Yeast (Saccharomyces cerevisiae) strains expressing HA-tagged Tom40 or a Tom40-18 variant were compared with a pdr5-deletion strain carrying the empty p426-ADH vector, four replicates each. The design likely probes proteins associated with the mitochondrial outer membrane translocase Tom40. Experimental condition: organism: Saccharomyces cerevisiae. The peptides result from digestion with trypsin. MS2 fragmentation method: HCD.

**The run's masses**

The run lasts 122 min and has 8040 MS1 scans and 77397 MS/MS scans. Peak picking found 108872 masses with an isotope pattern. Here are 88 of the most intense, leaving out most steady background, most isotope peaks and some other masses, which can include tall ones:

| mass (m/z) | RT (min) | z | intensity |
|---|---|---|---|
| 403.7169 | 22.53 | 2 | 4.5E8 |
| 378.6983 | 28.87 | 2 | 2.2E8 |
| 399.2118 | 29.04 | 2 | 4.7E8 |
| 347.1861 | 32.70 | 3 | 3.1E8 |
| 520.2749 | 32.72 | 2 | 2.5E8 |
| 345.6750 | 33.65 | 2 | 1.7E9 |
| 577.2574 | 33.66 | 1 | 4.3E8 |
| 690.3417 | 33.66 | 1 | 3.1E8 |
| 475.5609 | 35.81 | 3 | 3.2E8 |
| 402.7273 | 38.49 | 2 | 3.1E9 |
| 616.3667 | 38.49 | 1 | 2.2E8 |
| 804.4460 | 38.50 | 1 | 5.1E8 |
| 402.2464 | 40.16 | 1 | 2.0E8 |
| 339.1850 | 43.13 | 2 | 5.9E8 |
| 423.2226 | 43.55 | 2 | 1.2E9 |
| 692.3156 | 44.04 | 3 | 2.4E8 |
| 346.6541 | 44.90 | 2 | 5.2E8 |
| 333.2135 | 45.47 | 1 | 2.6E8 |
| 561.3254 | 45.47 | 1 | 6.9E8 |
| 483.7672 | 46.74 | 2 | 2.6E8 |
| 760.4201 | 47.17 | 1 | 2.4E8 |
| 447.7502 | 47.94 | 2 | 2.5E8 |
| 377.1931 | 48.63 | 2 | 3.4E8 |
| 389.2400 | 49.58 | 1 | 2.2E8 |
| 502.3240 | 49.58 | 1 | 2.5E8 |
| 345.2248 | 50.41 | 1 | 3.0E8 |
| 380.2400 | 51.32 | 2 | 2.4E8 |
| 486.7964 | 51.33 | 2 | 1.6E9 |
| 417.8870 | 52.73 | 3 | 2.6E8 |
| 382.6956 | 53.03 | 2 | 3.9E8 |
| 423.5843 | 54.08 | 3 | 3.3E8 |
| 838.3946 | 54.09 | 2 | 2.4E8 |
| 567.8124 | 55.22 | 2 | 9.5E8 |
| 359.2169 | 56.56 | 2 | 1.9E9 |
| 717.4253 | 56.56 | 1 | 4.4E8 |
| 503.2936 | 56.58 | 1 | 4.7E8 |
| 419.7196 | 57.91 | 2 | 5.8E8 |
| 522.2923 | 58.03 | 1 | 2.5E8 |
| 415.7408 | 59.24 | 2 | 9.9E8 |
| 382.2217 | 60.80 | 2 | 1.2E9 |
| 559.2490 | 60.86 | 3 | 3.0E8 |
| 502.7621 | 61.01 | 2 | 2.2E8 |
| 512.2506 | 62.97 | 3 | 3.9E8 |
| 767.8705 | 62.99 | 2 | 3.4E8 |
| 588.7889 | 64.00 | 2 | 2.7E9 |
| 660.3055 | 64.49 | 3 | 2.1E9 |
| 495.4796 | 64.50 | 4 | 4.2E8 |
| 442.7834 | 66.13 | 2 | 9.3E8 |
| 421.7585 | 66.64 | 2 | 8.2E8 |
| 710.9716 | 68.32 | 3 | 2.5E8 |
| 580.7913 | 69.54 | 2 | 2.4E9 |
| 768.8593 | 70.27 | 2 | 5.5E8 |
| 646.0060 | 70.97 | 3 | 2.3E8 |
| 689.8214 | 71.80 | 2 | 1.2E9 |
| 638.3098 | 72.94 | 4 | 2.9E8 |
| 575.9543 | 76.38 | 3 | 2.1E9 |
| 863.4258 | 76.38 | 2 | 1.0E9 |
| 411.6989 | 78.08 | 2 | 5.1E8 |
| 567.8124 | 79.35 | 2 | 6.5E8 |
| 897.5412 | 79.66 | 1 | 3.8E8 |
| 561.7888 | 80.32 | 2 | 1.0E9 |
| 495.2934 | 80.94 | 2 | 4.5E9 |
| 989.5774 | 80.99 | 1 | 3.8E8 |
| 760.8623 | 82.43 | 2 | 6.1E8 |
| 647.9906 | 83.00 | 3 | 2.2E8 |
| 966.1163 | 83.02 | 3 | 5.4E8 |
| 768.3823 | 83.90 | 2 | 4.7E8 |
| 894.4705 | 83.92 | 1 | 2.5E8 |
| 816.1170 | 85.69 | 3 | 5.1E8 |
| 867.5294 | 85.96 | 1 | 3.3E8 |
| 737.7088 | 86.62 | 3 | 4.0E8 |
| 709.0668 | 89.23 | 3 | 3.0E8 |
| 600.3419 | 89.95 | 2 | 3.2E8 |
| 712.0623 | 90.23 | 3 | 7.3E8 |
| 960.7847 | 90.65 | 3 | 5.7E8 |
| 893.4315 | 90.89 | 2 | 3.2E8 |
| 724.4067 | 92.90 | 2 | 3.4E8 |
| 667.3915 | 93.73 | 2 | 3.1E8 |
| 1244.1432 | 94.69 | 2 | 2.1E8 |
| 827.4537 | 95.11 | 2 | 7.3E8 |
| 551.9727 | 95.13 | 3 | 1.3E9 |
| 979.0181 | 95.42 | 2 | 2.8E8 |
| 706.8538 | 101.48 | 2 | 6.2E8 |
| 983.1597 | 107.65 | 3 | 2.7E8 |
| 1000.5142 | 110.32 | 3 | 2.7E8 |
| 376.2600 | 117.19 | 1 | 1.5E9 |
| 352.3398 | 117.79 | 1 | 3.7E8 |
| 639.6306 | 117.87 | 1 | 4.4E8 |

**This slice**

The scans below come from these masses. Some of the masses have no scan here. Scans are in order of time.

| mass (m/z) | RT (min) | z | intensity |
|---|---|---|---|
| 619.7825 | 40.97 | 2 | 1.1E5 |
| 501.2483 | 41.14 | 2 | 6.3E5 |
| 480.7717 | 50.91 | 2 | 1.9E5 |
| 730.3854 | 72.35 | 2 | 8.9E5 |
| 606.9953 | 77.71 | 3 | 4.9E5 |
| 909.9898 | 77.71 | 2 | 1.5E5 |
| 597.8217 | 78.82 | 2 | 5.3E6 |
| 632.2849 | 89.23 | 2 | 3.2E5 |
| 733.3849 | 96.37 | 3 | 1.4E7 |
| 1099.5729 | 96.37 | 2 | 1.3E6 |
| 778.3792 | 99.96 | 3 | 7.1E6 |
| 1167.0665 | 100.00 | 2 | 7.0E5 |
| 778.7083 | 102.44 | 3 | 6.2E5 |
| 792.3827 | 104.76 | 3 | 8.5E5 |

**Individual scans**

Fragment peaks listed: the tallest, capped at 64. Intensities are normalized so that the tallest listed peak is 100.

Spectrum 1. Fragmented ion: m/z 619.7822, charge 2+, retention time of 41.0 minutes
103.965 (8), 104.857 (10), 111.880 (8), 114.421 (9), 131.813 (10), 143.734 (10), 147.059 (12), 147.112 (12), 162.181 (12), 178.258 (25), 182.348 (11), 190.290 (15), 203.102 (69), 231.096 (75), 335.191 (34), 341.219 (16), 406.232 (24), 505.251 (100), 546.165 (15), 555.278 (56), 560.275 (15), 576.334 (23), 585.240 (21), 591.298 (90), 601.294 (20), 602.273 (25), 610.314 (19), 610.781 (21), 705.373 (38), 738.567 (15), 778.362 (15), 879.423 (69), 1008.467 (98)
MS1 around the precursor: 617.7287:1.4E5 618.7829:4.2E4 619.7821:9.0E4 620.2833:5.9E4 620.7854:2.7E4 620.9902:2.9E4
Peaks accounted for: 147.112 -> y_1+ | 335.191 -> y_3+ | 406.232 -> y_4+ | 576.334 -> y_5+ | 705.373 -> y_6+ | 879.423 -> y_7+ | 1008.467 -> y_8+ | 231.096 -> b_2+ | 203.102 -> a_2+ | 610.781 -> parent-H2O++
Top hit: TEEC[+71.0371]EK[+42.0106]ASTK
Estimated confidence: 0.40
Next best: n/a

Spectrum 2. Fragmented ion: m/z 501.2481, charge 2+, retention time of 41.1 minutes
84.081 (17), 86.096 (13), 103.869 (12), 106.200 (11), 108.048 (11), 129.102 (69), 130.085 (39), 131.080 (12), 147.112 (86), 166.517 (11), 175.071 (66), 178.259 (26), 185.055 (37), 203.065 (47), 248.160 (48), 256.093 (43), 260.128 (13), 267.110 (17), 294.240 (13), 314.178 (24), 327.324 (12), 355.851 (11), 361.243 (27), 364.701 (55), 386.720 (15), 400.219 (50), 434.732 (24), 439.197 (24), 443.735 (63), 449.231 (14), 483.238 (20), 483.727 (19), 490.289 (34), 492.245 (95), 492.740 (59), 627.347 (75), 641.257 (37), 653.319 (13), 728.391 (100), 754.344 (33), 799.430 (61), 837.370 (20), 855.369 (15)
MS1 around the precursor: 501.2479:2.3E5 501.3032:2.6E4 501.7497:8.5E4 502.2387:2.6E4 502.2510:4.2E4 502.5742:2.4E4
Peaks accounted for: 147.112 -> y_1+ | 248.160 -> y_2+ | 361.243 -> y_3+ | 490.289 -> y_4+ | 627.347 -> y_5+ | 314.178 -> y_5++ | 728.391 -> y_6+ | 364.701 -> y_6++ | 799.430 -> y_7+ | 400.219 -> y_7++ | 443.735 -> y_8++ | 203.065 -> b_2+ | 641.257 -> b_6+ | 754.344 -> b_7+ | 855.369 -> b_8+ | 129.102 -> y_1-H2O+ | 130.085 -> y_1-NH3+ | 434.732 -> y_8-H2O++ | 185.055 -> b_2-H2O+ | 256.093 -> b_3-H2O+ | 837.370 -> b_8-H2O+ | 175.071 -> a_2+ | 492.245 -> parent-H2O++ | 492.740 -> parent-NH3++ | 267.110 -> int. HE | 439.197 -> int. ATHE | 84.081 -> imm(K-NH3) | 86.096 -> imm(L/I)
Top hit: DSATHELTK
Estimated confidence: 0.99
Next best: n/a

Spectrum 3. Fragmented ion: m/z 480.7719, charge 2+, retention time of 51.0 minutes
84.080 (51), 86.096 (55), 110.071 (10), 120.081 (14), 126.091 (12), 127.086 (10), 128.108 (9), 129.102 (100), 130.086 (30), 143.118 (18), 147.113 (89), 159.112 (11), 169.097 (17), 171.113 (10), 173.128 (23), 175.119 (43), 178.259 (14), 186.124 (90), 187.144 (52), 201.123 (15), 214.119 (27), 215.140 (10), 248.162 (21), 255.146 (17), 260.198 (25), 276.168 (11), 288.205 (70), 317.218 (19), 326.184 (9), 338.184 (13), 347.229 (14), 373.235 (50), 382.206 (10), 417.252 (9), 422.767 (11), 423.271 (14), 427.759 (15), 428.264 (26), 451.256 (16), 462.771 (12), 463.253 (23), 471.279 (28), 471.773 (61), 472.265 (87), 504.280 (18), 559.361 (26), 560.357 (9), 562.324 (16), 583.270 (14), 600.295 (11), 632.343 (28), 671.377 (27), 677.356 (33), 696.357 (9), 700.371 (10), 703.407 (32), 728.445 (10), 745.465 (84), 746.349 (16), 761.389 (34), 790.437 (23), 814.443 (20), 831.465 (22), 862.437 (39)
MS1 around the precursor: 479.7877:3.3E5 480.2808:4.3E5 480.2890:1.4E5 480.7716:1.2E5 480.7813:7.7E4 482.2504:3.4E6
Peaks accounted for: 147.113 -> y_1+ | 248.162 -> y_2+ | 562.324 -> y_5+ | 677.356 -> y_6+ | 790.437 -> y_7+ | 171.113 -> b_1+ | 600.295 -> b_5+ | 814.443 -> b_7+ | 129.102 -> y_1-H2O+ | 130.086 -> y_1-NH3+ | 382.206 -> b_3-NH3+ | 583.270 -> b_5-NH3+ | 696.357 -> b_6-NH3+ | 143.118 -> a_1+ | 471.773 -> parent-H2O++ | 472.265 -> parent-NH3++ | 84.080 -> imm(K-NH3) | 86.096 -> imm(L/I)
Top hit: (ac)-KLDSNITK
Estimated confidence: 0.85
Next best: K(ac)LDSNITK (0.05)
The site of the modification is ambiguous.

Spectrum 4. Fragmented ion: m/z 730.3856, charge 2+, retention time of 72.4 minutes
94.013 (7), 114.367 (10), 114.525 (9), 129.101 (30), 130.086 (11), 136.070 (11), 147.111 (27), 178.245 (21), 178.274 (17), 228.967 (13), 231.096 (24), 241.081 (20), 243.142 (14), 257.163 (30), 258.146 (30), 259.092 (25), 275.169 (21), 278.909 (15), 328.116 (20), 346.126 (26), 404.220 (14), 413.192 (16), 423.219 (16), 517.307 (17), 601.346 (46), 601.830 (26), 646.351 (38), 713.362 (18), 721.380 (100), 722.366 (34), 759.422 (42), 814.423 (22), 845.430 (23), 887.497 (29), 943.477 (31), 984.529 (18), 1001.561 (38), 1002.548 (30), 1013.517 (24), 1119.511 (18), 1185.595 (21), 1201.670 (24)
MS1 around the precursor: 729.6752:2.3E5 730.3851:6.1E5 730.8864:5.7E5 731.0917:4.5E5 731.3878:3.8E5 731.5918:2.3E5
Peaks accounted for: 147.111 -> y_1+ | 275.169 -> y_2+ | 404.220 -> y_3+ | 517.307 -> y_4+ | 646.351 -> y_5+ | 759.422 -> y_6+ | 1001.561 -> y_8+ | 1201.670 -> y_10+ | 601.346 -> y_10++ | 259.092 -> b_2+ | 346.126 -> b_3+ | 814.423 -> b_7+ | 943.477 -> b_8+ | 1185.595 -> b_10+ | 129.101 -> y_1-H2O+ | 130.086 -> y_1-NH3+ | 258.146 -> y_2-NH3+ | 984.529 -> y_8-NH3+ | 241.081 -> b_2-H2O+ | 328.116 -> b_3-H2O+ | 231.096 -> a_2+ | 721.380 -> parent-H2O++
Top hit: EESLNKLELEQK
Estimated confidence: 0.99
Next best: n/a

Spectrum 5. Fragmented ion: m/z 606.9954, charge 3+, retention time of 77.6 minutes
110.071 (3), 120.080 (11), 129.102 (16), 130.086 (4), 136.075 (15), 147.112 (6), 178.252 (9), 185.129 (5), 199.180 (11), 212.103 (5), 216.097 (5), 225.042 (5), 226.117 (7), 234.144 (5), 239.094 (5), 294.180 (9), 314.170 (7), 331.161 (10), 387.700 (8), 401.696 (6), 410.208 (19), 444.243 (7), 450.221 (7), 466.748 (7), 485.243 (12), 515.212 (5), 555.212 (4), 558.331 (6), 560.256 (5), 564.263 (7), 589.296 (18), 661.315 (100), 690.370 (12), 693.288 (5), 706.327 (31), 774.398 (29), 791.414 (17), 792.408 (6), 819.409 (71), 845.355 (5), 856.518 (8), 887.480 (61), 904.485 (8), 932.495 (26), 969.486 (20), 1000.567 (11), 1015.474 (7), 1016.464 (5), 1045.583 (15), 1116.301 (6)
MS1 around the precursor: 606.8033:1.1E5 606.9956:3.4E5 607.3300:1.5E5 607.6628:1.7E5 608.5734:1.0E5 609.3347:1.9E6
Peaks accounted for: 147.112 -> y_1+ | 450.221 -> y_4+ | 564.263 -> y_5+ | 661.315 -> y_6+ | 331.161 -> y_6++ | 774.398 -> y_7+ | 387.700 -> y_7++ | 887.480 -> y_8+ | 444.243 -> y_8++ | 1000.567 -> y_9+ | 706.327 -> b_6+ | 819.409 -> b_7+ | 410.208 -> b_7++ | 932.495 -> b_8+ | 466.748 -> b_8++ | 1045.583 -> b_9+ | 129.102 -> y_1-H2O+ | 130.086 -> y_1-NH3+ | 401.696 -> b_7-NH3++ | 791.414 -> a_7+ | 212.103 -> int. PN | 216.097 -> int. QS | 515.212 -> int. PNSTD | 136.075 -> imm(Y)
Top hit: YRGQSNLILLPNSTDK
Estimated confidence: 0.99
Next best: n/a

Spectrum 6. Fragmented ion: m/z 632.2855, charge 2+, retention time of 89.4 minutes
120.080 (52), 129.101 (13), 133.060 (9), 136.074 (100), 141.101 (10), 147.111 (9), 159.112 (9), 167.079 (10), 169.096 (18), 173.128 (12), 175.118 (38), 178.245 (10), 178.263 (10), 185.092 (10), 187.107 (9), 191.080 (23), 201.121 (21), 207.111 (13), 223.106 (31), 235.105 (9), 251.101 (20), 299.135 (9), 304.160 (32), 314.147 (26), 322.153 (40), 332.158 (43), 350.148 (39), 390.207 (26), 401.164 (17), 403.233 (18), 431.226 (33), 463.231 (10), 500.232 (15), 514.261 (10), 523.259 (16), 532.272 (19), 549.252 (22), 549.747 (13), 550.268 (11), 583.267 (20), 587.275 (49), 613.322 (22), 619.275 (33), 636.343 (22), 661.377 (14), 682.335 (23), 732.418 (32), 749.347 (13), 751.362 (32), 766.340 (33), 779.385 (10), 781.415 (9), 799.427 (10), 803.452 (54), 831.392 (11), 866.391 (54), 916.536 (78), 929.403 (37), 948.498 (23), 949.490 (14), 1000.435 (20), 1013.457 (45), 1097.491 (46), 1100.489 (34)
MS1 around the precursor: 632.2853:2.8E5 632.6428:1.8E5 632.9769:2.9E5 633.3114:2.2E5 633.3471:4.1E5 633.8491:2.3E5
Peaks accounted for: 175.118 -> y_1+ | 523.259 -> y_4+ | 636.343 -> y_5+ | 751.362 -> y_6+ | 866.391 -> y_7+ | 1013.457 -> y_8+ | 1100.489 -> y_9+ | 251.101 -> b_2+ | 223.106 -> a_2+ | 120.080 -> imm(F) | 136.074 -> imm(Y)
Top hit: YSFDDINSFR
Estimated confidence: 0.99
Next best: n/a

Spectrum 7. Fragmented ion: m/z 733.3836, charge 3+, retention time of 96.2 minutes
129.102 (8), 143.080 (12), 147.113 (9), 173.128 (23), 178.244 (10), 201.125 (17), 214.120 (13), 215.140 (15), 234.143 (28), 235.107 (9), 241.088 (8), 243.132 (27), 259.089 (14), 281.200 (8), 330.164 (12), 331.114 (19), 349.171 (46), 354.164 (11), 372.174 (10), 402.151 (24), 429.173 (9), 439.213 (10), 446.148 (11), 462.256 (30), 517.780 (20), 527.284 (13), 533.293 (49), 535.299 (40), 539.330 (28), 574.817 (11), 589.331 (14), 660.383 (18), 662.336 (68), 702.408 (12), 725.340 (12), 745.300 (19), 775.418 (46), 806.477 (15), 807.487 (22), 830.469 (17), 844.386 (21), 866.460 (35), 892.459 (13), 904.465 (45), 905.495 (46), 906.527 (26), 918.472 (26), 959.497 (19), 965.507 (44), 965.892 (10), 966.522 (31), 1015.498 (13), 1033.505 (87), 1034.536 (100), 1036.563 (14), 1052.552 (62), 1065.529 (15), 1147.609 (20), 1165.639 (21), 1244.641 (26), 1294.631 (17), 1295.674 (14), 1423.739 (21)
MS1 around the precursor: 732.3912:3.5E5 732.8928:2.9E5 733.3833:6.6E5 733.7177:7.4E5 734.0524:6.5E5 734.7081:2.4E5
Peaks accounted for: 147.113 -> y_1+ | 234.143 -> y_2+ | 349.171 -> y_3+ | 462.256 -> y_4+ | 533.293 -> y_5+ | 662.336 -> y_6+ | 775.418 -> y_7+ | 904.465 -> y_8+ | 1033.505 -> y_9+ | 143.080 -> b_2+ | 214.120 -> b_3+ | 535.299 -> b_6+ | 866.460 -> b_9+ | 1052.552 -> b_11+ | 1165.639 -> b_12+ | 1423.739 -> b_14+ | 129.102 -> y_1-H2O+ | 1015.498 -> y_9-H2O+ | 1034.536 -> b_11-H2O+ | 517.780 -> b_11-H2O++ | 173.128 -> int. SI-CO | 201.125 -> int. SI | 215.140 -> int. IE-CO | 235.107 -> int. SF | 243.132 -> int. IE | 330.164 -> int. SIE | 354.164 -> int. IEE-H2O | 372.174 -> int. IEE
Top hit: AAAIAHPSFVSIEEIEAIDSK
Estimated confidence: 0.99
Next best: n/a

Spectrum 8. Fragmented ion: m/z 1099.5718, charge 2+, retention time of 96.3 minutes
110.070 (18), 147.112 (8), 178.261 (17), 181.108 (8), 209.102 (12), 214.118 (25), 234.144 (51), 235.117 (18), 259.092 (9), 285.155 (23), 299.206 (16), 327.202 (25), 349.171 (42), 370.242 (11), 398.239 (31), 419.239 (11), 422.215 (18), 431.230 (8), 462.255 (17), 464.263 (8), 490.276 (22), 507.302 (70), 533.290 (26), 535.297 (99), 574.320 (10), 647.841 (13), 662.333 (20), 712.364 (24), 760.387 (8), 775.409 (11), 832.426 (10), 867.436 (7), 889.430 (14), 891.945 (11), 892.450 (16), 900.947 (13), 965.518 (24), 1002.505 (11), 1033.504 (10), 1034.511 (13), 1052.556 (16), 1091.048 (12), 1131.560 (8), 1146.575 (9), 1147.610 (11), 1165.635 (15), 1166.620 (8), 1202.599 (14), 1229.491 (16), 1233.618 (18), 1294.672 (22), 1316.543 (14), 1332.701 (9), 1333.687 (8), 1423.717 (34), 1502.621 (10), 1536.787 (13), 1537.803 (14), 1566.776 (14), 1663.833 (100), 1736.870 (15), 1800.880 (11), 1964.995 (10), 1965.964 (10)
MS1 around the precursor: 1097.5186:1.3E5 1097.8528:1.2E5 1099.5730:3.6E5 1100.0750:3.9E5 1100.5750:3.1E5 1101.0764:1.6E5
The same neutral mass as scan 7, in a different charge state and at about the same time. The peaks in common include scan 7's y_1+, y_2+, y_3+, y_4+, y_5+, y_6+, y_7+ and y_9+.
Peaks accounted for: 147.112 -> y_1+ | 234.144 -> y_2+ | 349.171 -> y_3+ | 462.255 -> y_4+ | 533.290 -> y_5+ | 662.333 -> y_6+ | 775.409 -> y_7+ | 1033.504 -> y_9+ | 1146.575 -> y_10+ | 1233.618 -> y_11+ | 1332.701 -> y_12+ | 1566.776 -> y_14+ | 1663.833 -> y_15+ | 832.426 -> y_15++ | 1800.880 -> y_16+ | 900.947 -> y_16++ | 214.118 -> b_3+ | 327.202 -> b_4+ | 398.239 -> b_5+ | 535.297 -> b_6+ | 965.518 -> b_10+ | 1052.556 -> b_11+ | 1165.635 -> b_12+ | 1294.672 -> b_13+ | 647.841 -> b_13++ | 1423.717 -> b_14+ | 712.364 -> b_14++ | 1536.787 -> b_15+ | 1736.870 -> b_17+ | 1964.995 -> b_19+ | 891.945 -> y_16-H2O++ | 892.450 -> y_16-NH3++ | 1147.610 -> b_12-H2O+ | 574.320 -> b_12-H2O++ | 299.206 -> a_4+ | 370.242 -> a_5+ | 507.302 -> a_6+ | 1091.048 -> parent-NH3++ | 181.108 -> int. AH-CO | 209.102 -> int. AH | 235.117 -> int. HP | 259.092 -> int. EE | 419.239 -> int. IAHP | 431.230 -> int. PSFV | 110.070 -> imm(H) | 1034.511 -> y_9+ iso1 | 1537.803 -> b_15+ iso1
Top hit: AAAIAHPSFVSIEEIEAIDSK
Estimated confidence: 0.99
Next best: n/a

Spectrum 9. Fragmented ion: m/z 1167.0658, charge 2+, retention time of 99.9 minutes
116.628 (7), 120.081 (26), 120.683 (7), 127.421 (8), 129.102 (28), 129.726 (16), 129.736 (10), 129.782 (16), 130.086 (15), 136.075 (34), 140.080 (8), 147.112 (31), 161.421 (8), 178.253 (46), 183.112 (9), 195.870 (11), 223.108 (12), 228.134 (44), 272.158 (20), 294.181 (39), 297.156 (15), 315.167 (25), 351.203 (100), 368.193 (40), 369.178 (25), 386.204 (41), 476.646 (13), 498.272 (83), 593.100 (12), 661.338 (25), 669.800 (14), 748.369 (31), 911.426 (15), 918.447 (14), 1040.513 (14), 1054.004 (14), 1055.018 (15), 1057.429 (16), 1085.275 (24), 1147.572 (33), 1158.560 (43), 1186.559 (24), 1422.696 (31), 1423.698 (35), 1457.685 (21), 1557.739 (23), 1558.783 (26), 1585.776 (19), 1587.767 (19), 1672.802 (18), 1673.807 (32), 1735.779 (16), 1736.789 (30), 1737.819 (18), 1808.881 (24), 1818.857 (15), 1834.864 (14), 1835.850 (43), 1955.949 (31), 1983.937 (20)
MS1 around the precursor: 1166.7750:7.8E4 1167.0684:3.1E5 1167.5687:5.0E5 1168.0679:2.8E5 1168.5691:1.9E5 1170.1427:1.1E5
Peaks accounted for: 147.112 -> y_1+ | 294.181 -> y_2+ | 351.203 -> y_3+ | 498.272 -> y_4+ | 661.338 -> y_5+ | 748.369 -> y_6+ | 911.426 -> y_7+ | 1186.559 -> y_9+ | 1457.685 -> y_11+ | 1735.779 -> y_13+ | 1834.864 -> y_14+ | 228.134 -> b_2+ | 315.167 -> b_3+ | 386.204 -> b_4+ | 1147.572 -> b_10+ | 1422.696 -> b_12+ | 1585.776 -> b_13+ | 1672.802 -> b_14+ | 1835.850 -> b_15+ | 918.447 -> b_15++ | 129.102 -> y_1-H2O+ | 130.086 -> y_1-NH3+ | 297.156 -> b_3-H2O+ | 368.193 -> b_4-H2O+ | 369.178 -> b_4-NH3+ | 1818.857 -> b_15-NH3+ | 1158.560 -> parent-NH3++ | 272.158 -> int. SAI | 120.081 -> imm(F) | 136.075 -> imm(Y) | 1423.698 -> b_12+ iso1 | 1673.807 -> b_14+ iso1 | 1736.789 -> y_13+ iso1
Top hit: LNSAIVYDRDFQYSYFGFK
Estimated confidence: 0.99
Next best: n/a

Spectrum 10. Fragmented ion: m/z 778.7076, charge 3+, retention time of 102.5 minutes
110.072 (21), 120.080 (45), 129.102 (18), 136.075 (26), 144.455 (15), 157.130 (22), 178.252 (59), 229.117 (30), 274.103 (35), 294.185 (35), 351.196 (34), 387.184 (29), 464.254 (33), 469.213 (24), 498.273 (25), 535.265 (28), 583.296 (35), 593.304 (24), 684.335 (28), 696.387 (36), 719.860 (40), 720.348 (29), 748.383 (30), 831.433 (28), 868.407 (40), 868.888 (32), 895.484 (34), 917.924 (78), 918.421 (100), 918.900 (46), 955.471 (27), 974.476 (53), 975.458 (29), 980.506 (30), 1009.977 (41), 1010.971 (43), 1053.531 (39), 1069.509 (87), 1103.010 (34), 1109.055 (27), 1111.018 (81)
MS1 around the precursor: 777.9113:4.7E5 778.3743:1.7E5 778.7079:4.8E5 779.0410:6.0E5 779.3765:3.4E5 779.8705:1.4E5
Against scan 9, this peptide measures about 0.98 Da heavier. Recurring here: scan 9's y_2+, y_3+ and y_4+. Shifted by that mass: that scan's b_2+ to 229.117, b_4+ to 387.184.
Peaks accounted for: 294.185 -> y_2+ | 351.196 -> y_3+ | 498.273 -> y_4+ | 868.407 -> y_13++ | 917.924 -> y_14++ | 974.476 -> y_15++ | 1009.977 -> y_16++ | 1111.018 -> y_18++ | 229.117 -> b_2+ | 387.184 -> b_4+ | 129.102 -> y_1-H2O+ | 720.348 -> y_11-H2O++ | 274.103 -> int. N(deam)SA | 120.080 -> imm(F) | 136.075 -> imm(Y) | 918.421 -> y_14++ iso1
Top hit: LN(deam)SAIVYDRDFQYSYFGFK
Estimated confidence: 0.99
Next best: n/a

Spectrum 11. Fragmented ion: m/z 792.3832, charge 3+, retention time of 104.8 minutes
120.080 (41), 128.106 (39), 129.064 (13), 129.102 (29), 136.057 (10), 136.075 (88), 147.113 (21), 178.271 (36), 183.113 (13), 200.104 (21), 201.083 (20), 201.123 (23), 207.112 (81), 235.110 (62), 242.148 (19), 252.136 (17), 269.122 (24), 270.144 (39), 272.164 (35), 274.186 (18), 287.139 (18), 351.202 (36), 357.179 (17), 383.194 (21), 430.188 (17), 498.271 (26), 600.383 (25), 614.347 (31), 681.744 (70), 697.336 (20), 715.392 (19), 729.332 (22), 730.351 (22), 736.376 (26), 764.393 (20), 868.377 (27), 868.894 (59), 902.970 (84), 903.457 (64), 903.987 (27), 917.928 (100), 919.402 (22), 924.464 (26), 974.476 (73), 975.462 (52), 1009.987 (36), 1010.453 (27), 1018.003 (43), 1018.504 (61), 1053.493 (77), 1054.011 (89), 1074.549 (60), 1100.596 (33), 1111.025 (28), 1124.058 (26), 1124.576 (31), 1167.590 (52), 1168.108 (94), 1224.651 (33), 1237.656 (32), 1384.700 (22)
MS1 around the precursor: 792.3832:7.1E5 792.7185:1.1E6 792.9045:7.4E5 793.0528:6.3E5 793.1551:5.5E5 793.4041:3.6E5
Peaks accounted for: 147.113 -> y_1+ | 351.202 -> y_3+ | 498.271 -> y_4+ | 729.332 -> y_11++ | 868.377 -> y_13++ | 917.928 -> y_14++ | 974.476 -> y_15++ | 1009.987 -> y_16++ | 1053.493 -> y_17++ | 270.144 -> b_2+ | 357.179 -> b_3+ | 1074.549 -> b_9+ | 129.102 -> y_1-H2O+ | 730.351 -> y_6-H2O+ | 252.136 -> b_2-H2O+ | 128.106 -> a_1+ | 242.148 -> a_2+ | 120.080 -> imm(F) | 136.075 -> imm(Y)
Top hit: (ac)-LNSAIVYDRDFQYSYFGFK
Estimated confidence: 0.45
Next best: n/a

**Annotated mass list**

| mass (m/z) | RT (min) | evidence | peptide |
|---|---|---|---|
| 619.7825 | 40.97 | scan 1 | TEEC[+71.0371]EK[+42.0106]ASTK (only a guess) |
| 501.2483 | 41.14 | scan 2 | DSATHELTK |
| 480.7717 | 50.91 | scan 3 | (ac)-KLDSNITK (site uncertain) |
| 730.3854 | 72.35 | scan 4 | EESLNKLELEQK |
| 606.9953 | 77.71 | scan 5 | YRGQSNLILLPNSTDK |
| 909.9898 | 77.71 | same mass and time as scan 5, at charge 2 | YRGQSNLILLPNSTDK |
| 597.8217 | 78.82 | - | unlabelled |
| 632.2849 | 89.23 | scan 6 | YSFDDINSFR |
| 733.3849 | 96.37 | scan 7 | AAAIAHPSFVSIEEIEAIDSK |
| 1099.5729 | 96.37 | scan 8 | AAAIAHPSFVSIEEIEAIDSK |
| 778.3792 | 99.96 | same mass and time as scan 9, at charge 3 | LNSAIVYDRDFQYSYFGFK |
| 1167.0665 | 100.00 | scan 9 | LNSAIVYDRDFQYSYFGFK |
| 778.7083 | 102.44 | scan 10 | LN(deam)SAIVYDRDFQYSYFGFK |
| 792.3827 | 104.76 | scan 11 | (ac)-LNSAIVYDRDFQYSYFGFK (only a guess) |